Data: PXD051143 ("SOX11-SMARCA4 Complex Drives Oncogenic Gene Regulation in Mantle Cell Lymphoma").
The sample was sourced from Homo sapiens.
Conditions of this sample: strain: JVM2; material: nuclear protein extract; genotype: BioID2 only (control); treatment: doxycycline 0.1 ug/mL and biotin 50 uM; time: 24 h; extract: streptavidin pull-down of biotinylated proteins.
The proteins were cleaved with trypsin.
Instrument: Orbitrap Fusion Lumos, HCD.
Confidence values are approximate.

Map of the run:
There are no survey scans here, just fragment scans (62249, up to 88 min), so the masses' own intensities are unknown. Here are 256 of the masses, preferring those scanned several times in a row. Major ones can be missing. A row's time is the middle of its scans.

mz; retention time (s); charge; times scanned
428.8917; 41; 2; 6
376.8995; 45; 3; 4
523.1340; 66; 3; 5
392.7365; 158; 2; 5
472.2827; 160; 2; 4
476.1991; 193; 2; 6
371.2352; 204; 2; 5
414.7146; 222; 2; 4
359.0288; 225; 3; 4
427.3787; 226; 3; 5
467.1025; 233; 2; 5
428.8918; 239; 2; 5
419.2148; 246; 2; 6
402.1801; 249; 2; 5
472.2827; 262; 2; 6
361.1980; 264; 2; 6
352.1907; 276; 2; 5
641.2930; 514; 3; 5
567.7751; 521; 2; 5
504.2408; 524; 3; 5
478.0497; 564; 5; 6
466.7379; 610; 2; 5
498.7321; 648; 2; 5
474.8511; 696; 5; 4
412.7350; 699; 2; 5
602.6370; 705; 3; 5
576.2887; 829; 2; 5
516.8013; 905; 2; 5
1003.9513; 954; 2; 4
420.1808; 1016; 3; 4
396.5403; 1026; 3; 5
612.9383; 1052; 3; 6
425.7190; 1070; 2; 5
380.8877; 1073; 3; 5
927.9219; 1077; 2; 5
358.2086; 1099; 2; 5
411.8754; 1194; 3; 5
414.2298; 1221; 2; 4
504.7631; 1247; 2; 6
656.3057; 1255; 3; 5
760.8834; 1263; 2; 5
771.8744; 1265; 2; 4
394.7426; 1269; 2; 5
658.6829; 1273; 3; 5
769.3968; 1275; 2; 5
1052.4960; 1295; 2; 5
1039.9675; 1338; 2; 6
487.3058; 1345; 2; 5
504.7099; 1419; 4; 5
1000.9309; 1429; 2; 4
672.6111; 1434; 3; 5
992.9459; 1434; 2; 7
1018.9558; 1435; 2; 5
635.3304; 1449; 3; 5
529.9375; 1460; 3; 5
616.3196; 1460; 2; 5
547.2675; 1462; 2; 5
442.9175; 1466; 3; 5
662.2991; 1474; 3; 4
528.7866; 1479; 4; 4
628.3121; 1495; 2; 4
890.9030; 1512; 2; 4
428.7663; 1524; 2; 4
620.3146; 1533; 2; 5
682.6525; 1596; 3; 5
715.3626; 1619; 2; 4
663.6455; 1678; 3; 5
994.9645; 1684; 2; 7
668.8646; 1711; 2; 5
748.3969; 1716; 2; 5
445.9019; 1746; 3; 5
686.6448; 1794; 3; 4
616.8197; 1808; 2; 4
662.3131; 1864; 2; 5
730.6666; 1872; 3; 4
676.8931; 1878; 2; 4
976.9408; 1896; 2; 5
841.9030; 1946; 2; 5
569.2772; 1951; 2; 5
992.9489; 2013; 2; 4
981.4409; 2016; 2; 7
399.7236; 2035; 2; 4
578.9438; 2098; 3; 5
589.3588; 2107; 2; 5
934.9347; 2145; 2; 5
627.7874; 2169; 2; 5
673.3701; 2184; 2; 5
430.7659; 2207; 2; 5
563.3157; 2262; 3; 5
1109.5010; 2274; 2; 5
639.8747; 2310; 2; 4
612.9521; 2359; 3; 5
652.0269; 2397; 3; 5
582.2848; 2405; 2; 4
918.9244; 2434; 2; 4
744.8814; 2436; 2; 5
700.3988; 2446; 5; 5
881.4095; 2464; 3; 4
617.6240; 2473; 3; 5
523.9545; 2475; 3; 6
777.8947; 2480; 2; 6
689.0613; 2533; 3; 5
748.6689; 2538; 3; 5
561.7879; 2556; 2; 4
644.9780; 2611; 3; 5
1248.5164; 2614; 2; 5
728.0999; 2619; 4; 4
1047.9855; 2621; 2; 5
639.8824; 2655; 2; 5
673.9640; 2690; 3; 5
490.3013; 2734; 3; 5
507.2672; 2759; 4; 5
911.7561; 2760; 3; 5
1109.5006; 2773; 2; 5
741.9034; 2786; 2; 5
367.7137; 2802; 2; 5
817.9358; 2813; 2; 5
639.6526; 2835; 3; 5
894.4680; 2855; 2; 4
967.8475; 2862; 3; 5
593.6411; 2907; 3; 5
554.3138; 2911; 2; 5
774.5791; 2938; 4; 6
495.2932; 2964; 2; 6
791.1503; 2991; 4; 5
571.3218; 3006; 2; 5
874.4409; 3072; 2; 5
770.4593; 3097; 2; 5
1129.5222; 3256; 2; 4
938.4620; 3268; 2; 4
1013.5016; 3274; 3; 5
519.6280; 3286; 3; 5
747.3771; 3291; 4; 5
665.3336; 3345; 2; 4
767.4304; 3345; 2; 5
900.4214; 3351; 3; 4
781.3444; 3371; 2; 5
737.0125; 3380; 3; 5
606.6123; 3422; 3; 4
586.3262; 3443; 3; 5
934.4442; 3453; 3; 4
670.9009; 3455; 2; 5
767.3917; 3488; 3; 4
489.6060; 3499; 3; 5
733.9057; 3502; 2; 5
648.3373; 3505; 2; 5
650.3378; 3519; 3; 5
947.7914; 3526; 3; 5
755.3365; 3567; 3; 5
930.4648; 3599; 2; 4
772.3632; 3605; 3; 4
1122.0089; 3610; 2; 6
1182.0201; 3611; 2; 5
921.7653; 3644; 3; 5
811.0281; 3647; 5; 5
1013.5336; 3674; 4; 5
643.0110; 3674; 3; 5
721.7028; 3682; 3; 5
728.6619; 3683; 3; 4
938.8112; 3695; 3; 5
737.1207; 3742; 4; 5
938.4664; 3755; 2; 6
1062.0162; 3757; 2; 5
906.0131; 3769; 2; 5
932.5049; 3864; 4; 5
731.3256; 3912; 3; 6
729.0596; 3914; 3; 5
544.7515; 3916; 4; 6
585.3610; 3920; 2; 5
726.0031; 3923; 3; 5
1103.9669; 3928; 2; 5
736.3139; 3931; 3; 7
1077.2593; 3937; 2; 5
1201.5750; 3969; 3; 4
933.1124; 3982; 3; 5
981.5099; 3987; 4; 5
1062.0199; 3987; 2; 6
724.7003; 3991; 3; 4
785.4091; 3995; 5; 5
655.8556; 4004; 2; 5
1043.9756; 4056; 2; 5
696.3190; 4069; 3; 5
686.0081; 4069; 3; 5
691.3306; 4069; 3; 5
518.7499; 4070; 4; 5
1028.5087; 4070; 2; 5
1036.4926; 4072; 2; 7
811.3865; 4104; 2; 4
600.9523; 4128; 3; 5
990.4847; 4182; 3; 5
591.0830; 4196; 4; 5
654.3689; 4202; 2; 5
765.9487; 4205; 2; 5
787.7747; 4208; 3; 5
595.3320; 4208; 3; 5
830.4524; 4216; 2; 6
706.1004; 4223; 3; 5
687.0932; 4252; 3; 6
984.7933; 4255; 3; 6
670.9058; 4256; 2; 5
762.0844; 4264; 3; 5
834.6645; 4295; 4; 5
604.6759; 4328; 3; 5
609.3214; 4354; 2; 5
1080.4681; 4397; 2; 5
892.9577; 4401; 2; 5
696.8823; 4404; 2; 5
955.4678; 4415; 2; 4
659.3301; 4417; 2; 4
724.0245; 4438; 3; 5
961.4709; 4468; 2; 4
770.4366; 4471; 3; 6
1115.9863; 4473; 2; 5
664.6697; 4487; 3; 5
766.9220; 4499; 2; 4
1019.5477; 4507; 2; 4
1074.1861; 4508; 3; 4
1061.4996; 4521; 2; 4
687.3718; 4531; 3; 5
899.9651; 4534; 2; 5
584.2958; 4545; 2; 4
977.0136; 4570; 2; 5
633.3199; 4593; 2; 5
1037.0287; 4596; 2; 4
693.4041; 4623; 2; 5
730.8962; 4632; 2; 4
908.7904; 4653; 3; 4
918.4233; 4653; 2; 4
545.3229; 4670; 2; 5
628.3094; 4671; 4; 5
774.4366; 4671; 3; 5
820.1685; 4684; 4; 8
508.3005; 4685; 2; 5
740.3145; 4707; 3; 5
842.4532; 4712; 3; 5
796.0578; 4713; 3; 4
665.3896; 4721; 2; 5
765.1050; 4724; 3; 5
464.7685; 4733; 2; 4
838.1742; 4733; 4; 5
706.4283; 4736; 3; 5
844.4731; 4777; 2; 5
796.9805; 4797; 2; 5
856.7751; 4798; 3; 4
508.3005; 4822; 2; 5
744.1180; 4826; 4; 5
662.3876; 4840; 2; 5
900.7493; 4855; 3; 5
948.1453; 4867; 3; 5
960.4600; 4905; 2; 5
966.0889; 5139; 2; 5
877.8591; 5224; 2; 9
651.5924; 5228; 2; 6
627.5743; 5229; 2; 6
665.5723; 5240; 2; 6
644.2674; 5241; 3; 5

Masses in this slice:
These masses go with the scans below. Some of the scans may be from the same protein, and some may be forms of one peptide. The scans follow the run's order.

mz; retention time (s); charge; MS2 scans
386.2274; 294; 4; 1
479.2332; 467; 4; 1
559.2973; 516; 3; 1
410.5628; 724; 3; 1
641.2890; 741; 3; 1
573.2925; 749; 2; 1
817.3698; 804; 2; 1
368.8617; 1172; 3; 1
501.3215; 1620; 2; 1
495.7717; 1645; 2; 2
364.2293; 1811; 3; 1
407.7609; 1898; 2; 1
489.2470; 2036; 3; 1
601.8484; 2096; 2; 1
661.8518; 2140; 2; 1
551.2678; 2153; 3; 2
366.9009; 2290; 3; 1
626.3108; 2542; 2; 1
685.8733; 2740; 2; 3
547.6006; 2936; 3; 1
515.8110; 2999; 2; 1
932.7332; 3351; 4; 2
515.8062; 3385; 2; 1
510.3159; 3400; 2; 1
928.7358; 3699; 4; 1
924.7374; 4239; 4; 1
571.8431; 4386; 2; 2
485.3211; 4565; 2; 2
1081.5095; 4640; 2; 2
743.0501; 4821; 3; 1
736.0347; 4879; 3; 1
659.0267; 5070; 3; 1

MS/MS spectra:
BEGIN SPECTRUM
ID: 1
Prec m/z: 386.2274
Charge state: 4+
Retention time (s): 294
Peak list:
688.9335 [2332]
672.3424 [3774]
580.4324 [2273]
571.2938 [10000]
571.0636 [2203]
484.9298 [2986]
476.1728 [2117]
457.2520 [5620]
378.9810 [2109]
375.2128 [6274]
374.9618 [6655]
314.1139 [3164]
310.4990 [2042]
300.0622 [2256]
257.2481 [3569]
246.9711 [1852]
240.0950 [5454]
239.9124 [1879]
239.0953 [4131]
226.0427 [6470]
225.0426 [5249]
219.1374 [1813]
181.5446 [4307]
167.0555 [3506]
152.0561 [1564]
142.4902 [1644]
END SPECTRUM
What each peak is: none
Interpretation: not identified

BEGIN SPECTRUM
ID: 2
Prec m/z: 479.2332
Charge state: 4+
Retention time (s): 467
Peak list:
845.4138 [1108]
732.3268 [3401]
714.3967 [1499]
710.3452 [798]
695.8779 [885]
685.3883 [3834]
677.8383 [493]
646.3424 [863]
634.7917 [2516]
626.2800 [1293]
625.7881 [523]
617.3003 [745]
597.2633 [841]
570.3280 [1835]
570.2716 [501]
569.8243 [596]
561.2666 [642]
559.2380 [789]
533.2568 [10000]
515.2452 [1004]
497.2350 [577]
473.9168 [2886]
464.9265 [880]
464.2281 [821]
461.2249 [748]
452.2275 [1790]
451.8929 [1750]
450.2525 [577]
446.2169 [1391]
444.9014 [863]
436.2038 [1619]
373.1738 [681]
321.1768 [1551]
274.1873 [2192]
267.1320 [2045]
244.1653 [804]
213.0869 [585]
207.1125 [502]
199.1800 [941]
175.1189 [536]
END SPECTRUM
What each peak is: y(3) +SSK 321.18 | y(4) +D 436.20 | y(5) +P 533.26 | y(5)^2 267.13 | y(6) +I 646.34 | b(3) +KED 373.17 | b(5) +SH 597.26 | b(6) +I 710.35 | b(10)^2 570.27 | b(11)^2 +E 634.79 | b(12)^3 +I 461.22 | y(5)-18 515.25 | b(9)-17^2 497.24 | b(10)-18^2 561.27 | b(11)-18^2 625.79 | b(11)-17^2 626.28 | int. PD 213.09
Interpretation: KEDSHIGKDEEIPDSSK - very high

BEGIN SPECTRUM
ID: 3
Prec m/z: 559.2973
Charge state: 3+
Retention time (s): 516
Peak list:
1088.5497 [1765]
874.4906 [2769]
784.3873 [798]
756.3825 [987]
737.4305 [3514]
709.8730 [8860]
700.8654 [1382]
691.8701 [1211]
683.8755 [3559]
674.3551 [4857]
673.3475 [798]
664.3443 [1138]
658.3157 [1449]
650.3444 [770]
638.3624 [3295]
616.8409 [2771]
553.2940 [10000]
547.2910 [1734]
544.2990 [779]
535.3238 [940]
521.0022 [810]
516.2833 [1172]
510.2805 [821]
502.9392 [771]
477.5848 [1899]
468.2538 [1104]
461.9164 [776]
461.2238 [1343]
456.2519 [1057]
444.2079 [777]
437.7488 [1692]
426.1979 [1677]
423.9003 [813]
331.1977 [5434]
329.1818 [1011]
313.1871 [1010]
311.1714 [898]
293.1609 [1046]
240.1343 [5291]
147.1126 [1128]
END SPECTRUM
What each peak is: y(1) +K 147.11 | y(3) +PS 331.20 | y(4) +H 468.25 | y(6) +GI 638.36 | y(7) +V 737.43 | y(8) +H 874.49 | y(8)^2 437.75 | y(12)^2 616.84 | y(13)^2 +N[+0.9840] 674.36 | y(14)^2 +A 709.87 | y(15)^3 +K 516.28 | b(3) +EKA 329.18 | b(4) +N[+0.9840] 444.21 | b(13)^2 673.35 | y(3)-18 313.19 | y(14)-18^2 700.87 | b(2)-18 240.13 | b(3)-18 311.17 | b(4)-18 426.20 | b(8)-18 784.39 | b(9)-18^2 461.22 | b(13)-18^2 664.34 | b(15)-18^2 756.38 | precursor-18^3 553.29
Interpretation: EKAN[+0.9840]GTTVHVGIHPSK - very high

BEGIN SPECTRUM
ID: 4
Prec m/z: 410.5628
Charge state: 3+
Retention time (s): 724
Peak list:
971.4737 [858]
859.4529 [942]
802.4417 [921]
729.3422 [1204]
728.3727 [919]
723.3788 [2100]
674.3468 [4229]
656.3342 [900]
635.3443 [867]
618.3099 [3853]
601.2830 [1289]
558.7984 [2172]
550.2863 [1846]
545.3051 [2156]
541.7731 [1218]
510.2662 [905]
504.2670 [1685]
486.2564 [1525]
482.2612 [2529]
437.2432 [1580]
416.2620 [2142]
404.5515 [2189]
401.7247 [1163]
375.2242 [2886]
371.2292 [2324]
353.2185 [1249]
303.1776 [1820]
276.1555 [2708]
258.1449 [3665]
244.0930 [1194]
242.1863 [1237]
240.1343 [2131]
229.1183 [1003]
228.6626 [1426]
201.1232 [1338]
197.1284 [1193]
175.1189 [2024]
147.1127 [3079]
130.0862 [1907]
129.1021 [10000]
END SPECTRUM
What each peak is: y(1) +K 147.11 | y(2) +E 276.16 | y(3) +V 375.22 | y(4) +E 504.27 | y(5) +N 618.31 | y(7) +LQ 859.45 | y(9)^2 +KE 558.80 | b(2) +LK 242.19 | b(3) +E 371.23 | y(1)-18 129.10 | y(1)-17 130.09 | y(2)-18 258.14 | y(4)-18 486.26 | y(5)-17 601.28 | y(6)-17 729.34 | y(8)-17 971.47 | y(9)-17^2 550.29 | b(3)-18 353.22 | int. EV-28 201.12 | int. EV 229.12 | int. NE 244.09
Interpretation: LKELQNEVEK - very high

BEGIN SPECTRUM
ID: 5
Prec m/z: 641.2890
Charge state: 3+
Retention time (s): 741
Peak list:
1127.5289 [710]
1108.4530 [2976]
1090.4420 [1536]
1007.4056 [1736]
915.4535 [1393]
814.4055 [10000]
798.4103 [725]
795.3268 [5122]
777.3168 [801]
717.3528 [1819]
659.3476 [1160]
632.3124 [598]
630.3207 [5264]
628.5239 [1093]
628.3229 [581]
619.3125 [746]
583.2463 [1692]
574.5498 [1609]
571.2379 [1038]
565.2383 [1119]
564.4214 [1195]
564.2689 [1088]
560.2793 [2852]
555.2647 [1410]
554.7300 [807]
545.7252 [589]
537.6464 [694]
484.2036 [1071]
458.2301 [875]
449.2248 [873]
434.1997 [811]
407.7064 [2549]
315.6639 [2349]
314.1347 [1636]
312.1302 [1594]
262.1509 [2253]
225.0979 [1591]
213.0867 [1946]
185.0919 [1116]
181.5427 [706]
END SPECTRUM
What each peak is: y(2) +SR 262.15 | y(4) +GD 434.20 | y(6) +PV 630.32 | y(6)^2 315.66 | y(7) +S 717.35 | y(8) +P 814.41 | y(8)^2 407.71 | y(9) +T 915.45 | y(9)^2 458.23 | y(11) +PD 1127.53 | y(11)^2 564.27 | b(2) +SH 225.10 | b(3) +S 312.13 | b(6) +PSS 583.25 | b(8) +PD 795.33 | b(10) +PD 1007.41 | b(11) +T 1108.45 | b(11)^2 554.73 | y(9)-18^2 449.22 | y(11)-18^2 555.26 | b(6)-18 565.24 | b(8)-18 777.32 | b(11)-18 1090.44 | b(11)-18^2 545.73 | int. SP 185.09 | int. PD 213.09 | int. PDT 314.13 | int. PSSPD 484.20
Interpretation: SHSPSSPDPDTPSPVGDSR - very high

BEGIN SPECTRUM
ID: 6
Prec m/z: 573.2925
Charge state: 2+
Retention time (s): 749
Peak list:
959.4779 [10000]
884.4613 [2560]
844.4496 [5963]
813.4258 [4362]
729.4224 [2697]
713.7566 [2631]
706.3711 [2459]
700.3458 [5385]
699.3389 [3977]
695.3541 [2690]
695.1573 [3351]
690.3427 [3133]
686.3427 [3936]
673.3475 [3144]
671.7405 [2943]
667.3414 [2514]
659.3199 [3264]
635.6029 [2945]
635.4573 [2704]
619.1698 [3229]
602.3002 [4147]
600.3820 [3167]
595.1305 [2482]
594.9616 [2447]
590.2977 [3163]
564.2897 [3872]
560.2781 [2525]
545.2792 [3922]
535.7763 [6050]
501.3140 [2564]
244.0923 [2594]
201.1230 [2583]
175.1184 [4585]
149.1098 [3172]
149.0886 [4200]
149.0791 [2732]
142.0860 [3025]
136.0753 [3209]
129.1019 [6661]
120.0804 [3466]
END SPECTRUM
What each peak is: y(1) +R 175.12 | y(4) +QVV 501.31 | y(5) +V 600.38 | y(6) +E 729.42 | y(7) +D 844.45 | y(8) +D 959.48 | precursor-18^2 564.29
Interpretation: K[+58.0055]DDEVQVVR - moderate

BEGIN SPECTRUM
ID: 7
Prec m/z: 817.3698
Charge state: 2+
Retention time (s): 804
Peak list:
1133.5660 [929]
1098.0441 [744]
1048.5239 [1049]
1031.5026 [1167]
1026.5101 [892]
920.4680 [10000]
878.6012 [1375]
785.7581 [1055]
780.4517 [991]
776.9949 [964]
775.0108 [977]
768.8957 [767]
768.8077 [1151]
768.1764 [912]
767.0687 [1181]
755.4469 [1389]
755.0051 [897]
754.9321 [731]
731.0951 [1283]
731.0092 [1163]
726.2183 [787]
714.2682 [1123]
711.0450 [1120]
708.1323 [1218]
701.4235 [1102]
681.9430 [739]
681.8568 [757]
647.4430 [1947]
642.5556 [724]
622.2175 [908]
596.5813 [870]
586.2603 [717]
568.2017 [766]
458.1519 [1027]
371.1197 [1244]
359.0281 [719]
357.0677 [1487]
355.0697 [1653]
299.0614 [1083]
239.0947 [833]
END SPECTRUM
What each peak is: y(10) 920.47 | y(11) +Q 1048.52 | b(4) 371.12 | b(5) +S 458.15 | b(7) +QQ 714.27 | y(11)-17 1031.50 | b(6)-18 568.20
Interpretation: TN[-17.0265]GDSQQPSSSGLASSK - very low

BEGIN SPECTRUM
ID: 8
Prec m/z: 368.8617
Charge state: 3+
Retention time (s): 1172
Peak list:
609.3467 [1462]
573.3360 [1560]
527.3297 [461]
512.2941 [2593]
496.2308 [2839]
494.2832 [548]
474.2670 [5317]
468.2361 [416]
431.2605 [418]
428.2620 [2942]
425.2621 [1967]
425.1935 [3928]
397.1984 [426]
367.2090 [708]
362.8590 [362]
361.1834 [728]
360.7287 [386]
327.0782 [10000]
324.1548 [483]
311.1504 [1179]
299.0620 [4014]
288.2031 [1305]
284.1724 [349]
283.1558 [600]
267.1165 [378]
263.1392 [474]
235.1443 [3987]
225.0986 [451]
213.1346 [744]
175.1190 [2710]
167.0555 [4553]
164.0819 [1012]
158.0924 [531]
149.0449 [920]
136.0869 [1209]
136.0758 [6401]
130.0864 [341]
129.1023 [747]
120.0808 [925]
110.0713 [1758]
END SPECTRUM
What each peak is: y(1) +R 175.12 | y(2) +I 288.20 | y(3) +H 425.26 | y(3)^2 213.13 | y(4) +S 512.29 | y(5) +P 609.35 | b(1) +[+26.0157]-H 164.08 | b(2) +F 311.15 | b(3) +N 425.19 | b(4) +A 496.23 | y(1)-17 158.09 | y(4)-18 494.28 | a(1) 136.09 | a(2) 283.16 | a(3) 397.20 | a(4) 468.24 | precursor-18^3 362.86 | immonium H 110.07 | immonium F 120.08
Interpretation: [+26.0157]-HFNAPSHIR - high

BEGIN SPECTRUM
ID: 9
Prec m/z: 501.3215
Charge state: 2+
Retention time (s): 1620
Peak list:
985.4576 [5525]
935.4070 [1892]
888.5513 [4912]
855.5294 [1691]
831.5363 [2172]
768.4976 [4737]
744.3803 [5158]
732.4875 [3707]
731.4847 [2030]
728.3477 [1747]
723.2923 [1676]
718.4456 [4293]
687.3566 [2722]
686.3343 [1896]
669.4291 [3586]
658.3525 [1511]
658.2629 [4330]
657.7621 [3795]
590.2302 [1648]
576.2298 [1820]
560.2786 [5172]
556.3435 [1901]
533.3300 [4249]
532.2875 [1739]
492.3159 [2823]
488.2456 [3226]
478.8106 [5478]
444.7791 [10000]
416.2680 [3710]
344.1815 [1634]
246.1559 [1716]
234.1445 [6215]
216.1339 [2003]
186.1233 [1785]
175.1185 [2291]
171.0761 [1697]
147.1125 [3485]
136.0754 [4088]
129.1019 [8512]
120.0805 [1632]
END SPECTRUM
What each peak is: y(1) +K 147.11 | y(2) +S 234.14 | y(6) 718.45 | y(7) +L 831.54 | y(7)^2 416.27 | y(8) +G 888.55 | y(8)^2 444.78 | b(7) 768.50 | b(8) +S 855.53 | y(1)-18 129.10 | y(2)-18 216.13 | precursor-18^2 492.32
Interpretation: LGLKEVKSK - very high

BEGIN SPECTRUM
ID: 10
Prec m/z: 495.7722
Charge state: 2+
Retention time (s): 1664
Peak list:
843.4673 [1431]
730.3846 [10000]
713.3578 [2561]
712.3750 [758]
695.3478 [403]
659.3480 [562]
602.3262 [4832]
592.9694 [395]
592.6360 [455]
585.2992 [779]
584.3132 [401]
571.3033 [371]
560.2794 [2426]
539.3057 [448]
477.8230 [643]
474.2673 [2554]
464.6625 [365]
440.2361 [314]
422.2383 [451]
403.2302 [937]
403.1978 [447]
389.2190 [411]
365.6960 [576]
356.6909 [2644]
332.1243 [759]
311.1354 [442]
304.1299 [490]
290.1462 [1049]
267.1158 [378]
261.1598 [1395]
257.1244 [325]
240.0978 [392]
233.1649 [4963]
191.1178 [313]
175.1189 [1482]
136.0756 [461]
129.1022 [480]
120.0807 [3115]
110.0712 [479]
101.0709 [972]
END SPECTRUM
What each peak is: y(1) +R 175.12 | y(2) +D 290.15 | y(3) +L 403.23 | y(4) +A 474.27 | y(5) +Q 602.33 | y(6) +Q 730.38 | y(6)^2 365.70 | y(7) +L 843.47 | y(7)^2 422.24 | b(2) +FL 261.16 | b(3) +Q 389.22 | y(5)-18 584.31 | y(5)-17 585.30 | y(6)-18 712.38 | y(6)-17 713.36 | y(6)-18^2 356.69 | a(2) 233.16 | int. QQ 257.12 | immonium Q 101.07 | immonium F 120.08
Interpretation: FLQQALDR - very high

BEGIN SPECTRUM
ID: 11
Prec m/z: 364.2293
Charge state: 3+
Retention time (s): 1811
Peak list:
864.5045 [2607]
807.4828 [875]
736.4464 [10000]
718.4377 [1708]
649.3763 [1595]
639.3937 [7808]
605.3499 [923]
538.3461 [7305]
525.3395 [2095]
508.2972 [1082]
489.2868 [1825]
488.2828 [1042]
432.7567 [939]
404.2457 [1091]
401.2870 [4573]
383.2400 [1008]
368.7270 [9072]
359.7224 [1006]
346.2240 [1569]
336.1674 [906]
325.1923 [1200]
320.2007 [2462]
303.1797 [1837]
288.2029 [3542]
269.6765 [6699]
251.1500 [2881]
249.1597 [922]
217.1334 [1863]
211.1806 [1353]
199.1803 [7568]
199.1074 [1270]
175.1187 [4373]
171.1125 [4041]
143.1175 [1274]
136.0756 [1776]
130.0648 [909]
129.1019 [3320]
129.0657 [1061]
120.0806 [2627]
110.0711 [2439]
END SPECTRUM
What each peak is: y(1) +R 175.12 | y(2) +L 288.20 | y(3) +I 401.29 | y(4) +H 538.35 | y(4)^2 269.68 | y(5) +T 639.39 | y(5)^2 320.20 | y(6) +P 736.45 | y(6)^2 368.73 | y(7) +A 807.48 | y(7)^2 404.25 | y(8) +G 864.50 | y(8)^2 432.76 | y(6)-18 718.44 | y(6)-18^2 359.72 | a(2) 199.18 | int. GA 129.07 | int. LG-28 143.12 | int. LG 171.11 | int. PT 199.11 | int. HI 251.15 | int. PTH 336.17 | immonium H 110.07
Interpretation: LLGAPTHILR - very high

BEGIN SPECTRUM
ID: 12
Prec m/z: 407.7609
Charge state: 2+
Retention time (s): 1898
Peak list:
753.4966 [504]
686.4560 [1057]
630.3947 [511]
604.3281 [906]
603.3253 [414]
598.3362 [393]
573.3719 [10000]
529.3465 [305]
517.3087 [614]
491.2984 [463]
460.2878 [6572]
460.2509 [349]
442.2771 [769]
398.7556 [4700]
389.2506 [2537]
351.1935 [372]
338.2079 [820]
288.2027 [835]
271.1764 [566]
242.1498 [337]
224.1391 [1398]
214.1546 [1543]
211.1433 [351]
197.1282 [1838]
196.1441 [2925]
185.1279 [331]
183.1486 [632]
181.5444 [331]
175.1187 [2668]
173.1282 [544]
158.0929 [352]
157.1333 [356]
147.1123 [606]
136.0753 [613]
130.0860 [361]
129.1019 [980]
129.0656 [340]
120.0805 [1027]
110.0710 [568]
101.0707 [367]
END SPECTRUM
What each peak is: y(1) +R 175.12 | y(2) +L 288.20 | y(3) +T 389.25 | y(4) +A 460.29 | y(5) +L 573.37 | y(6) +L 686.46 | b(2) +QL 242.15 | y(1)-17 158.09 | y(2)-17 271.18 | y(4)-18 442.28 | b(2)-18 224.14 | b(3)-17 338.21 | a(1) 101.07 | a(2) 214.15 | precursor-18^2 398.76 | int. LA-28 157.13 | int. LA 185.13
Interpretation: QLLATLR - very high

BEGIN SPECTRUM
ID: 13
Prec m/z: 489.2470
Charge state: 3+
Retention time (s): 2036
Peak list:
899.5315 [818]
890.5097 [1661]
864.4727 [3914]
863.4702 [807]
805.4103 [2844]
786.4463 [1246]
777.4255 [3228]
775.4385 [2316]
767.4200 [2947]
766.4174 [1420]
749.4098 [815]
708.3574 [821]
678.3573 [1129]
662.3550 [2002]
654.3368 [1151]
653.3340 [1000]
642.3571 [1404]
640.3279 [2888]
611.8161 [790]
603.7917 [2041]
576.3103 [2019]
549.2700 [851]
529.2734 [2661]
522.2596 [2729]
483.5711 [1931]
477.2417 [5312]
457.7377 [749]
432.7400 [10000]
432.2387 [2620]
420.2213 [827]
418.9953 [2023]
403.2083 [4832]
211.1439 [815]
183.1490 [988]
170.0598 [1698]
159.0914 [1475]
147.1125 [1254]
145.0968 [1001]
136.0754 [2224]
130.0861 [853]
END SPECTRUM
What each peak is: y(1) +K 147.11 | y(7) 786.45 | y(8) +L 899.53 | y(10)^2 +YC[+57.0215] 611.82 | y(11)^2 +G 640.33 | y(1)-17 130.09 | precursor-17^3 483.57 | immonium Y 136.08 | immonium W 159.09
Interpretation: WGYC[+57.0215]LGERPTVK - high

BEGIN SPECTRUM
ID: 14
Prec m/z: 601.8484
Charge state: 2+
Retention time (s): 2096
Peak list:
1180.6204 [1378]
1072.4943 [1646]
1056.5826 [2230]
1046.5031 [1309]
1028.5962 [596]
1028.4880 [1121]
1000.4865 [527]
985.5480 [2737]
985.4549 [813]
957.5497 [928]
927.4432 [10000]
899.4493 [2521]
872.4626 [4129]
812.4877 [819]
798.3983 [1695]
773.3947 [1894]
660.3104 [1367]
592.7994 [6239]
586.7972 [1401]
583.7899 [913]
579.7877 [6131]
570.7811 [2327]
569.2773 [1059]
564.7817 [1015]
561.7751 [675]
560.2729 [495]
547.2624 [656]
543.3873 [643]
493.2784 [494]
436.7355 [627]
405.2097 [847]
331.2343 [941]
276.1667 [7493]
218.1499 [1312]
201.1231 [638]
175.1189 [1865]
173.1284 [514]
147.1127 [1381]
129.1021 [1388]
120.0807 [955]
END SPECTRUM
What each peak is: y(1) +K 147.11 | y(2) +A 218.15 | y(3) +L 331.23 | y(5) +IV 543.39 | y(8) +PGD 812.49 | b(6) 660.31 | b(7) +I 773.39 | b(8) +V 872.46 | b(8)^2 436.74 | b(9) +L 985.55 | b(9)^2 493.28 | b(10) +A 1056.58 | y(1)-18 129.10 | y(2)-17 201.12 | a(9) 957.55 | a(10) 1028.60 | immonium F 120.08
Interpretation: SFRPGDIVLAK - very high

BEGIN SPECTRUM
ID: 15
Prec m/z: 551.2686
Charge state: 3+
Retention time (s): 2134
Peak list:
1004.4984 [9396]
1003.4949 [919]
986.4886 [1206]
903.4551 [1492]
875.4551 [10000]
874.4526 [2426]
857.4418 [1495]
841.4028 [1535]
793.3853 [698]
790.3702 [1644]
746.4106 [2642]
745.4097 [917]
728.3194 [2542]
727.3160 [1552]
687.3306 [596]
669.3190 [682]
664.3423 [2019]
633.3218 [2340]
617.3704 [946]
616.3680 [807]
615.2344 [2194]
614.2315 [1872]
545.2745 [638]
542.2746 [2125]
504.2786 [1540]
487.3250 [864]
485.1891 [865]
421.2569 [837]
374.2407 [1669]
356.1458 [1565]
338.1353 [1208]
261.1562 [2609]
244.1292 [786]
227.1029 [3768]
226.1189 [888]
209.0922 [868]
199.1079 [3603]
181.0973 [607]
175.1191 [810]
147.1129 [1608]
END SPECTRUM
What each peak is: y(1) +R 175.12 | y(3) +VF 421.26 | y(5) +NE 664.34 | y(6) +E 793.39 | b(6) 687.33 | b(6)-18 669.32 | b(8)-18 841.40
Interpretation: MFHATVATENEVFR - high

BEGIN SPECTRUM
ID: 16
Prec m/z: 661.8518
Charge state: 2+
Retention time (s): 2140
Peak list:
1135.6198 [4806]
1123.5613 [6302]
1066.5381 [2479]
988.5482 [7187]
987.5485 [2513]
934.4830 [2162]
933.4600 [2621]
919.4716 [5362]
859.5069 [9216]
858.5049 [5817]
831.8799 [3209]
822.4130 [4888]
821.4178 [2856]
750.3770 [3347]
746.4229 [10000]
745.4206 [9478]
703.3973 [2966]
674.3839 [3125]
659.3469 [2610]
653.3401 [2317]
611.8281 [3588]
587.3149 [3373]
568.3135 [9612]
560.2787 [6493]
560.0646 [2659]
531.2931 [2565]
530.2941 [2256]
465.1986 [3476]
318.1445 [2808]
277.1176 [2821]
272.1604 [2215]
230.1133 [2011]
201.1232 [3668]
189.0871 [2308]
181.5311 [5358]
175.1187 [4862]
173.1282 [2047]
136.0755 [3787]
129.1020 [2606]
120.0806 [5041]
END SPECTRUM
What each peak is: y(1) +R 175.12 | y(5) 674.38 | y(6) +A 745.42 | y(7) +I 858.50 | y(8) +E 987.55 | b(2) +TS 189.09 | b(4) +FE 465.20 | b(3)-18 318.14 | precursor-17^2 653.34 | immonium F 120.08
Interpretation: TSFEIAELKER - very high
Probable second peptide in the scan: HLLEGQNASVLAYGPTGAGK, charge 3, m/z 661.68; its peaks: y(6) 530.29 | y(7) 587.31 | y(8) 750.38 | y(9) 821.42

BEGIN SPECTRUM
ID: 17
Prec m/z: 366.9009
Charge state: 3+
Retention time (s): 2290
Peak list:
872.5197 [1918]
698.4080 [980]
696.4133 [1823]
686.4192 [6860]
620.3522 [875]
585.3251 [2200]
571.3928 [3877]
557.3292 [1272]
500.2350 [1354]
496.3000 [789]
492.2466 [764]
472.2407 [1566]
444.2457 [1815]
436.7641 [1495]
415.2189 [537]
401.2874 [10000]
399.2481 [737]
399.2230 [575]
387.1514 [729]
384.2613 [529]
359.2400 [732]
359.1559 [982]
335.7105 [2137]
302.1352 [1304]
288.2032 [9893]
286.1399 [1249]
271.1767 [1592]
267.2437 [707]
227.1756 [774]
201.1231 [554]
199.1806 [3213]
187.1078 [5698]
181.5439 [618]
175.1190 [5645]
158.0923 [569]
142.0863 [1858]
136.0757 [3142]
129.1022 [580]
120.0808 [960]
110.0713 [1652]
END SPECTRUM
What each peak is: y(1) +R 175.12 | y(2) +I 288.20 | y(3) +I 401.29 | y(5) +GL 571.39 | y(6) +D 686.42 | y(7) +K[+58.0055] 872.52 | y(7)^2 436.76 | b(2) +LI 227.18 | b(5) +K[+58.0055]DG 585.33 | b(6) +L 698.41 | y(1)-17 158.09 | y(2)-17 271.18 | y(3)-17 384.26 | a(2) 199.18 | a(5) 557.33 | int. DGL 286.14 | int. K[+58.0055]D 302.14 | int. K[+58.0055]DG 359.16 | int. DGLI 399.22 | int. IK[+58.0055]D 415.22 | int. IK[+58.0055]DG 472.24
Interpretation: LIK[+58.0055]DGLIIR - moderate

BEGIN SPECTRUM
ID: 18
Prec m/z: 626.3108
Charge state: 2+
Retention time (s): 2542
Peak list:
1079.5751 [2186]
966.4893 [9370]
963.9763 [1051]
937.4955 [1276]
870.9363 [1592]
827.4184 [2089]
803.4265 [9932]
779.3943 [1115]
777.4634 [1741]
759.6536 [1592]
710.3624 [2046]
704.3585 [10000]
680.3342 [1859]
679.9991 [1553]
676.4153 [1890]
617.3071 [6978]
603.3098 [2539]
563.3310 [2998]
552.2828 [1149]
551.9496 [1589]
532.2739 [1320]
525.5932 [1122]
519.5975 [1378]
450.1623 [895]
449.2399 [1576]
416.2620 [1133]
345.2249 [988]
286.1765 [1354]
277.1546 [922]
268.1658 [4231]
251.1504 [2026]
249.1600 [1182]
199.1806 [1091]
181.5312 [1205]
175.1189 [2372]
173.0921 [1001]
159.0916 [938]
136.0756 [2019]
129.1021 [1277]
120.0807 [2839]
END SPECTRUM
What each peak is: y(1) +R 175.12 | y(3) +AV 345.22 | y(4) +A 416.26 | y(5) +F 563.33 | y(6) +I 676.42 | y(7) +T 777.46 | y(8) +C[+57.0215] 937.50 | precursor-18^2 617.31 | immonium F 120.08
Interpretation: QGEC[+57.0215]TIFAAVR - very high
Probable second peptide in the scan: ATLYVTAIEDR, charge 2, m/z 626.33; its peaks: b(2) 173.09 | b(3) 286.18 | b(4) 449.24 | y(4) 532.27 | y(5) 603.31 | y(6) 704.36 | y(7) 803.43 | y(8) 966.49 | y(9) 1079.58

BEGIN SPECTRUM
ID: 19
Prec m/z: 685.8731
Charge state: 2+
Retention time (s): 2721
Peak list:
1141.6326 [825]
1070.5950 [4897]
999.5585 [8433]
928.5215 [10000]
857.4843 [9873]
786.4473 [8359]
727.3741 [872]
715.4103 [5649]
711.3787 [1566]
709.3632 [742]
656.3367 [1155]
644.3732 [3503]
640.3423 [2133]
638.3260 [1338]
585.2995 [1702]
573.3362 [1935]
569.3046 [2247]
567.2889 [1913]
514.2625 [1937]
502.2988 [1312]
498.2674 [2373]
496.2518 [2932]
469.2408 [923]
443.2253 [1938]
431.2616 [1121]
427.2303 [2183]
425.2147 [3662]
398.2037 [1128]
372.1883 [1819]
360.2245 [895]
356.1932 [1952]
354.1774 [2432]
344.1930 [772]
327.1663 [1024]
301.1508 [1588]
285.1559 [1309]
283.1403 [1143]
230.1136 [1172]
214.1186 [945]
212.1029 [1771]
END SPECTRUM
What each peak is: y(5) 640.34 | y(6) +S 727.37 | b(7) 644.37 | y(6)-18 709.36
Interpretation: TATTVGISREHAK - low

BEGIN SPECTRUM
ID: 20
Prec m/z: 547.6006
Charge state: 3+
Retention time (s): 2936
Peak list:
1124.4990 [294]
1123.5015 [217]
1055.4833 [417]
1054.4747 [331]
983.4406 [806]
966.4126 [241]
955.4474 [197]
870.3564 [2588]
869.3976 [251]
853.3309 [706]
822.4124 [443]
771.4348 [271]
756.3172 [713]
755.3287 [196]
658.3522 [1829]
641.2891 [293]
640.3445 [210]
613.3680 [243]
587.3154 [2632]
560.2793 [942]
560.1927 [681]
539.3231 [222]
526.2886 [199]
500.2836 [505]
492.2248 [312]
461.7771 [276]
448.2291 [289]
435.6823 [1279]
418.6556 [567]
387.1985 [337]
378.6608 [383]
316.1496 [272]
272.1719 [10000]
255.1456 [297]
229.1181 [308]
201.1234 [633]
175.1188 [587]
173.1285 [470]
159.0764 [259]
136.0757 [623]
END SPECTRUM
What each peak is: y(1) +R 175.12 | y(2) +P 272.17 | y(3) +D 387.20 | y(4) +L 500.28 | y(5) +S 587.32 | y(6) +A 658.35 | y(7) +L 771.43 | b(4) 448.23 | b(6) +C[+57.0215]F 755.33 | b(7) +D 870.36 | b(7)^2 435.68 | b(8) +L 983.44 | b(8)^2 492.22 | b(9) +A 1054.47 | y(2)-17 255.15 | y(6)-18 640.34 | b(7)-17 853.33 | b(8)-17 966.41 | b(10)-18 1123.50 | a(8) 955.45 | int. AS 159.08 | int. SL-28 173.13 | int. SL 201.12 | int. DL 229.12 | int. SLD 316.15 | int. HC[+57.0215]FD 560.19 | int. PVHC[+57.0215]F 641.29 | int. PVHC[+57.0215]FD 756.32 | b(9)+i 1055.48 | b(10)-18+i 1124.50
Interpretation: NPVHC[+57.0215]FDLASLDPR - very high

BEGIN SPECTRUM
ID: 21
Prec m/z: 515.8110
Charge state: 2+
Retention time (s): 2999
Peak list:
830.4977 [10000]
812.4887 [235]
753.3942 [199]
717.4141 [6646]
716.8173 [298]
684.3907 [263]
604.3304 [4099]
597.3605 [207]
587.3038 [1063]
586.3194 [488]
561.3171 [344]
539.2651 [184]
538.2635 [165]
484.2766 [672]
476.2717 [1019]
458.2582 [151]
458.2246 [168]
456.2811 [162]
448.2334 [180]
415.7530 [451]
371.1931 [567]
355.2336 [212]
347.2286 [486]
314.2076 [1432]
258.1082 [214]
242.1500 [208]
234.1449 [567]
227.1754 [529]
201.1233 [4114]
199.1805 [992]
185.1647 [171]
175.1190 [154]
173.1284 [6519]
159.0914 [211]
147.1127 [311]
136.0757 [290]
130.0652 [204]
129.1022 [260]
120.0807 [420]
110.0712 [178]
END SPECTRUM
What each peak is: y(1) +K 147.11 | y(2) +S 234.14 | y(3) +L 347.23 | y(4) +E 476.27 | y(5) +Q 604.33 | y(6) +I 717.41 | y(7) +L 830.50 | y(7)^2 415.75 | b(2) +SL 201.12 | b(3) +L 314.21 | b(6) +IQE 684.39 | y(1)-18 129.10 | y(4)-18 458.26 | y(5)-18 586.32 | y(5)-17 587.30 | y(7)-18 812.49 | a(2) 173.13 | int. LL-28 199.18 | int. LL 227.18 | int. IQ 242.15 | int. QE 258.11 | int. LIQ 355.23 | int. IQE 371.19 | int. QELS 458.22 | int. LIQE 484.28
Interpretation: SLLIQELSK - very high

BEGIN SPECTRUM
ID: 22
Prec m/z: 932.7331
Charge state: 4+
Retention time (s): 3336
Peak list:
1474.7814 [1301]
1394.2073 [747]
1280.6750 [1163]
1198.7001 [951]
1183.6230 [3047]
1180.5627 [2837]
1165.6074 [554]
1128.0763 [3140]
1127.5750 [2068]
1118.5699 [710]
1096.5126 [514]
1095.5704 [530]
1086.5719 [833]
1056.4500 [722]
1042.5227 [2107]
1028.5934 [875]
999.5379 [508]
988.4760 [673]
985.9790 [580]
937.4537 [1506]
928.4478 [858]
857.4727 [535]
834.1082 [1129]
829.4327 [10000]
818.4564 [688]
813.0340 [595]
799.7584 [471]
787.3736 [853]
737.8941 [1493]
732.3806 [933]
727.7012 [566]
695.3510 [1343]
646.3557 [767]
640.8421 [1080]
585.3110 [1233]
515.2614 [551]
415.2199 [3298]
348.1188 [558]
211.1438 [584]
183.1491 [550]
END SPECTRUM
What each peak is: y(5) 585.31 | y(6) +F 732.38 | y(7) +P 829.43 | y(7)^2 415.22 | y(9) +GL 999.54 | y(10) +S 1086.57 | y(11) +P 1183.62 | y(12) +P 1280.68 | y(12)^2 640.84 | y(14) +PP 1474.78 | y(14)^2 737.89 | b(11) 1198.70 | b(20)^2 1127.58 | y(11)-18 1165.61 | y(19)-18^2 1042.52 | b(20)-18^2 1118.57 | int. PI-28 183.15 | int. PI 211.14 | b(20)^2+i 1128.08
Interpretation: AVPIPPHPIYIPPSM[+15.9949]M[+15.9949]EHTLPPPPSGLPFNAQPR - high

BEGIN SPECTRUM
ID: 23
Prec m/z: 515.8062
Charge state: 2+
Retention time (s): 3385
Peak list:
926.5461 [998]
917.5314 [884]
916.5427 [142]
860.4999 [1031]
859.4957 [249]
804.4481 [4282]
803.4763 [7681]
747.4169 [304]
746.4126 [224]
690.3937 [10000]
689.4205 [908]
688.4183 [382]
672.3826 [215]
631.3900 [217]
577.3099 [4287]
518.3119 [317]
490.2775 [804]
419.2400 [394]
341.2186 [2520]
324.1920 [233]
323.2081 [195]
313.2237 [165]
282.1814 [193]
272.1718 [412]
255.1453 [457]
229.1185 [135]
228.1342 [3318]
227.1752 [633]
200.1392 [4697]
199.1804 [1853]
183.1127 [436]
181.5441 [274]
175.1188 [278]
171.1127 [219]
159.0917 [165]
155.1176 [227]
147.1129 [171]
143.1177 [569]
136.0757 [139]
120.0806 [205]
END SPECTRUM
What each peak is: y(1) +R 175.12 | y(2) +P 272.17 | y(3) +F 419.24 | y(4) +A 490.28 | y(5) +S 577.31 | y(6) +L 690.39 | y(7) +I 803.48 | b(2) +NL 228.13 | b(3) +I 341.22 | y(2)-17 255.15 | y(6)-18 672.38 | b(3)-18 323.21 | b(3)-17 324.19 | a(2) 200.14 | a(3) 313.22 | int. LI-28 199.18 | int. LI 227.18 | immonium F 120.08
Interpretation: NLILSAFPR - very high

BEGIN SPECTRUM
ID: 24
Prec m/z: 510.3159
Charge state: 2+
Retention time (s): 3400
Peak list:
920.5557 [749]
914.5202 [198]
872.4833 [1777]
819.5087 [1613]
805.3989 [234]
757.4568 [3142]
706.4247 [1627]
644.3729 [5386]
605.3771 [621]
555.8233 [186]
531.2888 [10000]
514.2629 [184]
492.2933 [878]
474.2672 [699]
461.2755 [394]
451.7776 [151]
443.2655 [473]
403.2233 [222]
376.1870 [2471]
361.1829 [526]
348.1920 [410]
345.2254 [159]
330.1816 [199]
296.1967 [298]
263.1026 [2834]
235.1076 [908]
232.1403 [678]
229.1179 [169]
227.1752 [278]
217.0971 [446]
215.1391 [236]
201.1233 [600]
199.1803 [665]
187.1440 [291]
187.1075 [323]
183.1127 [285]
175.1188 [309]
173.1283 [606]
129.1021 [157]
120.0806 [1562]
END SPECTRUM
What each peak is: y(1) +R 175.12 | y(3) +VA 345.23 | y(4) +F 492.29 | y(5) +I 605.38 | y(6) +T 706.42 | y(7) +L 819.51 | y(8) +T 920.56 | b(2) +VT 201.12 | y(8)-18^2 451.78 | b(2)-18 183.11 | b(3)-18 296.20 | a(2) 173.13 | int. TIFV 461.28 | immonium F 120.08
Interpretation: VTLTIFVAR - very high
Probable second peptide in the scan: FDLIGLEGR, charge 2, m/z 510.28; its peaks: y(2) 232.14 | b(2) 263.10 | y(3) 361.18 | b(3) 376.19 | y(4) 474.27 | y(5) 531.29 | y(6) 644.37 | y(7) 757.46 | y(8) 872.48

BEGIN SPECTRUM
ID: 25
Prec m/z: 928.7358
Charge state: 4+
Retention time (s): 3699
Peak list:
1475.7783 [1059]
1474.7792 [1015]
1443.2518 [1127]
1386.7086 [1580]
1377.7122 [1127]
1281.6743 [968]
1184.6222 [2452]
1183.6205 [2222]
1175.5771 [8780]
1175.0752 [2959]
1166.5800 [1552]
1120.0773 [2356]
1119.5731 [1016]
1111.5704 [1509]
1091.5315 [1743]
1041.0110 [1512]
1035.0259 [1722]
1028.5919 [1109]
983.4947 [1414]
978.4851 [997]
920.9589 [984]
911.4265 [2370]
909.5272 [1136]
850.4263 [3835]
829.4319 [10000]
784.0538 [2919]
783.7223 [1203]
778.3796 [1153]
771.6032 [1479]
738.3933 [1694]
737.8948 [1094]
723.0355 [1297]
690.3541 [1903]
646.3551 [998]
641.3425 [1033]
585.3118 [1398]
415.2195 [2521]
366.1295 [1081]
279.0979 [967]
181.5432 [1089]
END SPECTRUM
What each peak is: y(5) 585.31 | y(7) +PF 829.43 | y(7)^2 415.22 | y(11) 1183.62 | y(14) +PPP 1474.78 | y(14)^2 737.89 | b(20)^2 1119.57 | y(14)^2+i 738.39 | b(20)^2+i 1120.08 | y(11)+i 1184.62 | y(14)+i 1475.78
Interpretation: AVPIPPHPIYIPPSMM[+15.9949]EHTLPPPPSGLPFNAQPR - very low; or AVPIPPHPIYIPPSM[+15.9949]MEHTLPPPPSGLPFNAQPR - very low

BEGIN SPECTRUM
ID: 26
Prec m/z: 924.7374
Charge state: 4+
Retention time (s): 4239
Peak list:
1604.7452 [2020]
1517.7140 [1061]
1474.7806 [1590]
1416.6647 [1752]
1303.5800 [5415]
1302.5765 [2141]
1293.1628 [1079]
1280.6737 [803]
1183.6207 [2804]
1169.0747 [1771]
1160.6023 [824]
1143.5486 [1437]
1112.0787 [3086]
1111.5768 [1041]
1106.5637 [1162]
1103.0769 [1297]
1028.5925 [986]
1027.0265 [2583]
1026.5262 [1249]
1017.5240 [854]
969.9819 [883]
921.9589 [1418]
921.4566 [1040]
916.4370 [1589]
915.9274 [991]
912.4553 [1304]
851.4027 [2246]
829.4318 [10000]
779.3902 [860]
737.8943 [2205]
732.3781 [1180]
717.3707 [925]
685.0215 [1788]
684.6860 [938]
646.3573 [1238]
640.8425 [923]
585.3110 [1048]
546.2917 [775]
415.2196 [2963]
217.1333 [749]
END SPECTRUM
Against scan 22, the neutral mass is about 31.98 Da lighter. Recurring here: scan 22's y(6), y(7), y(7)^2, y(11), y(12), y(12)^2, y(14) and y(14)^2. Shifted by that mass, divided by the ion's charge: scan 22's b(20)^2 to 1111.58.
What each peak is: y(5) 585.31 | y(6) +F 732.38 | y(7) +P 829.43 | y(7)^2 415.22 | y(11) 1183.62 | y(12) +P 1280.67 | y(12)^2 640.84 | y(14) +PP 1474.78 | y(14)^2 737.89 | b(20)^2 1111.58
Interpretation: AVPIPPHPIYIPPSMMEHTLPPPPSGLPFNAQPR - low

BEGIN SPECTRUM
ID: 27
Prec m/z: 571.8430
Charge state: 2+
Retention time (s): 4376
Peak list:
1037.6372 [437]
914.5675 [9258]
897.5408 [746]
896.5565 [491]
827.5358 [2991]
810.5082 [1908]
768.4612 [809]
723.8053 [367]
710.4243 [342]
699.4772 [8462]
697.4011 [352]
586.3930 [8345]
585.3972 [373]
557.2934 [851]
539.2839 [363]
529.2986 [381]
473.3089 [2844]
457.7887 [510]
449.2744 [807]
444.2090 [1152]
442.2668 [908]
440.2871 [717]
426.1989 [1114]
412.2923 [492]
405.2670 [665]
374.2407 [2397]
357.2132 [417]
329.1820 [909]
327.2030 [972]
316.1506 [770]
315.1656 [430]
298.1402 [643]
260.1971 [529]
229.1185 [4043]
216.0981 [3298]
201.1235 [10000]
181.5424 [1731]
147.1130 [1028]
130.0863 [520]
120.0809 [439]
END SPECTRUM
What each peak is: y(1) +K 147.11 | y(2) +I 260.20 | y(3) +N 374.24 | y(4) +V 473.31 | y(5) +L 586.39 | y(6) +I 699.48 | y(7) +Q 827.54 | y(8) +S 914.57 | y(8)^2 457.79 | b(2) +DL 229.12 | b(3) +S 316.15 | b(4) +Q 444.21 | b(5) +I 557.29 | y(1)-17 130.09 | y(3)-17 357.21 | y(7)-17 810.51 | y(8)-18 896.56 | y(8)-17 897.54 | y(8)-17^2 449.27 | b(3)-18 298.14 | b(4)-18 426.20 | b(5)-18 539.28 | a(2) 201.12 | a(5) 529.30 | int. SQ 216.10 | int. LVN 327.20 | int. LSQ 329.18 | int. ILVN 440.29 | int. LSQI 442.27
Interpretation: DLSQILVNIK - very high

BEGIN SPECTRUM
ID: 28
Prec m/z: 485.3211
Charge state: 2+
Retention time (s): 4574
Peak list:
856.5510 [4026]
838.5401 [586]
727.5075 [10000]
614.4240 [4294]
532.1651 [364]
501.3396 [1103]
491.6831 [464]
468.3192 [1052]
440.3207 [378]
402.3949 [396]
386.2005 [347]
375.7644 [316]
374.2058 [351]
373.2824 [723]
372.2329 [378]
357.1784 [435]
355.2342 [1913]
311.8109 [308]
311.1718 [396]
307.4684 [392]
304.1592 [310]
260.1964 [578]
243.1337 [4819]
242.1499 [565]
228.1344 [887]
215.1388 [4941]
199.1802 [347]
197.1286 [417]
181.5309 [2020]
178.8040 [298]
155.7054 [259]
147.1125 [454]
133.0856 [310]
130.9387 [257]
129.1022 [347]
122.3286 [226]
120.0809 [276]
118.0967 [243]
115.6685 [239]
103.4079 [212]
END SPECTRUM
What each peak is: y(1) +K 147.11 | y(2) +I 260.20 | y(3) +I 373.28 | y(4) +Q 501.34 | y(5) +L 614.42 | y(6) +I 727.51 | y(7) +E 856.55 | b(2) +LE 243.13 | y(1)-18 129.10 | y(7)-18 838.54 | a(2) 215.14 | int. LQ 242.15 | int. ILQ 355.23 | int. ILQI 468.32
Interpretation: LEILQIIK - very high

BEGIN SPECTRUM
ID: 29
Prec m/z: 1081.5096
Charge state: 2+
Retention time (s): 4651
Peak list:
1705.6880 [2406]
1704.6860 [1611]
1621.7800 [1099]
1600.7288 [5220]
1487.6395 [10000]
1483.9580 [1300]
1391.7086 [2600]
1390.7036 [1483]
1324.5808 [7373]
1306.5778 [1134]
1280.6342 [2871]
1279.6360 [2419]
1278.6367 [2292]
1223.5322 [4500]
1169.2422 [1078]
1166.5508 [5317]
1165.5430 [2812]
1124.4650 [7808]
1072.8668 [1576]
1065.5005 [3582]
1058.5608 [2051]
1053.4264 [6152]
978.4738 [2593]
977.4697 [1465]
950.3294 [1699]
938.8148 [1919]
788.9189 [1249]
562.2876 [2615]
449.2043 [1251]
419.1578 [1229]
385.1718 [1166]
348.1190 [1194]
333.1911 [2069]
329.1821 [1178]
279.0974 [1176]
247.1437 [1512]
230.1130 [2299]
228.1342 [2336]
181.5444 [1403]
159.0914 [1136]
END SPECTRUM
What each peak is: y(3) +ASR 333.19 | y(9) 1053.43 | y(10) +A 1124.47 | y(11) +V 1223.53 | y(12) +T 1324.58 | y(13) +Y 1487.64 | y(14) +I 1600.73 | b(2) +VF 247.14 | b(4) +SD 449.20 | b(5) +I 562.29 | y(12)-18 1306.58
Interpretation: VFSDIIYTVASC[+57.0215]TENEASR - very high

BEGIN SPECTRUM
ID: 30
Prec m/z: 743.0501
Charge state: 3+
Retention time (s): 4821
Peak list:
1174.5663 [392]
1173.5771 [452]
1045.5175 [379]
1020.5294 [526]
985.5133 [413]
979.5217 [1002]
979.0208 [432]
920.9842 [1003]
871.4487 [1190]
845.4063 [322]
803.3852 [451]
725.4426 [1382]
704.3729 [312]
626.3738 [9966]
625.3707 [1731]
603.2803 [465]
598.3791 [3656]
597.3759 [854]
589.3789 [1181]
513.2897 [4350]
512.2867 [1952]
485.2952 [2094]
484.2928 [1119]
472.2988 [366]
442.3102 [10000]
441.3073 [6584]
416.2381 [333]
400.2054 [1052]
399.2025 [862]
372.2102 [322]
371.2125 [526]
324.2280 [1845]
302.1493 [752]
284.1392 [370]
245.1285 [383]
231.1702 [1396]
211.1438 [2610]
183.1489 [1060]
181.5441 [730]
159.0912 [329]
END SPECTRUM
What each peak is: y(7) 803.39 | y(9) +EI 1045.52 | y(10) +Q 1173.58 | b(13)-17^2 704.37
Interpretation: TSAQVAVFHLQEIAEDELAR - low

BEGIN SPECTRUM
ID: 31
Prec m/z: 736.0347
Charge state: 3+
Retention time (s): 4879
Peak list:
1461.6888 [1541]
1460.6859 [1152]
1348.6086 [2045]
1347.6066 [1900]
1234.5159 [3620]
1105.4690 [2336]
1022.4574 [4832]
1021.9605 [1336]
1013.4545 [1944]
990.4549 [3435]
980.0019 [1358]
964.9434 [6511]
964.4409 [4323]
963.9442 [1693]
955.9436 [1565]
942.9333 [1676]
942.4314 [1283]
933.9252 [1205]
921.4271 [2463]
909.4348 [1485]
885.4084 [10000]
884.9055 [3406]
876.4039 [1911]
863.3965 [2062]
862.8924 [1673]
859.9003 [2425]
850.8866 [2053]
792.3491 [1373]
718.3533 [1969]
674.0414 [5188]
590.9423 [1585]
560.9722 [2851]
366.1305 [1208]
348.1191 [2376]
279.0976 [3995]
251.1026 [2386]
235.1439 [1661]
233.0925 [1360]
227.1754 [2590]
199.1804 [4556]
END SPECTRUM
What each peak is: y(8) 990.45 | y(9) +D 1105.47 | y(10) +E 1234.52 | y(11) +L 1347.61 | y(12) +L 1460.69 | b(2) +LL 227.18 | y(14)-17^2 850.89 | a(2) 199.18 | y(11)+i 1348.61 | y(12)+i 1461.69
Interpretation: LLYVQELLEDGQMDQFHK - high

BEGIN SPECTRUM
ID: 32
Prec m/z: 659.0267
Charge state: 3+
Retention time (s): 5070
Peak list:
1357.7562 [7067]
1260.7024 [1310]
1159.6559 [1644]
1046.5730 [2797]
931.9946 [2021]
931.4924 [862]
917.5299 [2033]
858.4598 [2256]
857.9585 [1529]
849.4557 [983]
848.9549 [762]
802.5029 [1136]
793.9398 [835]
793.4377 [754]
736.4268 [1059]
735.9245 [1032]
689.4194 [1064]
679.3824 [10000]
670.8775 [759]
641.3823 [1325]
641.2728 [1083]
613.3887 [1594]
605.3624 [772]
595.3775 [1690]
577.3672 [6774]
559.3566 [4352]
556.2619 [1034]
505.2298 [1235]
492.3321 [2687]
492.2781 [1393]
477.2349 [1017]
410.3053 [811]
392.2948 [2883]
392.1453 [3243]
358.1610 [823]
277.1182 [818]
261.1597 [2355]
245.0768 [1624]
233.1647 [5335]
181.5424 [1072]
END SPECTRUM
What each peak is: y(6) 689.42 | y(7) +L 802.50 | y(8) +D 917.53 | y(9) +E 1046.57 | y(10) +L 1159.66 | y(11) +T 1260.70 | y(12) +P 1357.76 | y(12)^2 679.38 | y(13)^2 +I 735.92 | y(14)^2 +D 793.44 | y(15)^2 +E 857.96 | y(16)^2 +F 931.49 | b(2) +IF 261.16 | b(4) +ED 505.23 | y(15)-18^2 848.95 | a(2) 233.16 | a(4) 477.23 | int. ED 245.08 | int. FE 277.12 | int. EDI 358.16 | int. FED 392.15 | int. PTLED 556.26 | y(13)^2+i 736.43 | y(14)^2+i 793.94 | y(15)-18^2+i 849.46 | y(15)^2+i 858.46
Interpretation: IFEDIPTLEDLAETLKK - very high

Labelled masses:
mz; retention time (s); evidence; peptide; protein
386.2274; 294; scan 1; no label; -
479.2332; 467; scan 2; KEDSHIGKDEEIPDSSK; SETD2
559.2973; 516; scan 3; EKAN[+0.9840]GTTVHVGIHPSK; RPL26 (or a close relative)
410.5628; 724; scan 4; LKELQNEVEK; PABPN1 (or a close relative)
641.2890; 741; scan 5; SHSPSSPDPDTPSPVGDSR; STIM1
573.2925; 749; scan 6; K[+58.0055]DDEVQVVR (uncertain); RPL26 (or a close relative), if the peptide is right
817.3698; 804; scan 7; TN[-17.0265]GDSQQPSSSGLASSK (only a guess); NUP50, if the peptide is right
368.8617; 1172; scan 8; [+26.0157]-HFNAPSHIR; RPL26
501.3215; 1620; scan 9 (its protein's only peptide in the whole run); LGLKEVKSK; DENND1B (rests on one peptide)
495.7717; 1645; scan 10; FLQQALDR; ZNF148
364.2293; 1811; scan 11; LLGAPTHILR; MED14
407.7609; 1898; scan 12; QLLATLR; RRP8
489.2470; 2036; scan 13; WGYC[+57.0215]LGERPTVK; POP1
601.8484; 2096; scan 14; SFRPGDIVLAK; EXOSC1
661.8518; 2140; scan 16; TSFEIAELKER; YEATS4
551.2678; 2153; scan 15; MFHATVATENEVFR; IFI16
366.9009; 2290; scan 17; LIK[+58.0055]DGLIIR (uncertain); RPL19, if the peptide is right
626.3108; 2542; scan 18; QGEC[+57.0215]TIFAAVR; MED14
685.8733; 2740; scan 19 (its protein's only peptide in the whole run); TATTVGISREHAK (uncertain); POLG, if the peptide is right (rests on one peptide)
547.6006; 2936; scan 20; NPVHC[+57.0215]FDLASLDPR; RRP8
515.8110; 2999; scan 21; SLLIQELSK; MED10
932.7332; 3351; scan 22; AVPIPPHPIYIPPSM[+15.9949]M[+15.9949]EHTLPPPPSGLPFNAQPR; U2SURP
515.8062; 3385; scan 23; NLILSAFPR; CNOT1
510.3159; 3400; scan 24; VTLTIFVAR; APOBEC3G
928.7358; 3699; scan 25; AVPIPPHPIYIPPSMM[+15.9949]EHTLPPPPSGLPFNAQPR (only a guess); U2SURP, if the peptide is right
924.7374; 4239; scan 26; AVPIPPHPIYIPPSMMEHTLPPPPSGLPFNAQPR (uncertain); U2SURP, if the peptide is right
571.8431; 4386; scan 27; DLSQILVNIK; EPC1
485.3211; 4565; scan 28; LEILQIIK; SRP68 (or a close relative)
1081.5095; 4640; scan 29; VFSDIIYTVASC[+57.0215]TENEASR; THOC2
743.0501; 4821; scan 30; TSAQVAVFHLQEIAEDELAR (uncertain); ZNF512B, if the peptide is right
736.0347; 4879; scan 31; LLYVQELLEDGQMDQFHK; ACTR5
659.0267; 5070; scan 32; IFEDIPTLEDLAETLKK; IFI16

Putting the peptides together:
- Scans 3 and 8: 2 peptides of Large ribosomal subunit protein uL24 (RPL26, P61254). These scans cover residues 18-26 and 88-103 of its 145 residues. 1 of the peptides could also come from a close relative. Scan 6 may belong here too.
- Scans 11 and 18: 2 peptides of Mediator of RNA polymerase II transcription subunit 14 (MED14, O60244). These scans cover residues 1305-1314 and 1430-1440 of its 1454 residues.
- Scans 12 and 20: 2 peptides of Ribosomal RNA-processing protein 8 (RRP8, O43159). These scans cover residues 39-45 and 328-341 of its 456 residues.
- Scans 15 and 32: 2 peptides of Gamma-interferon-inducible protein 16 (IFI16, Q16666). These scans cover residues 68-84 and 599-612 of its 785 residues.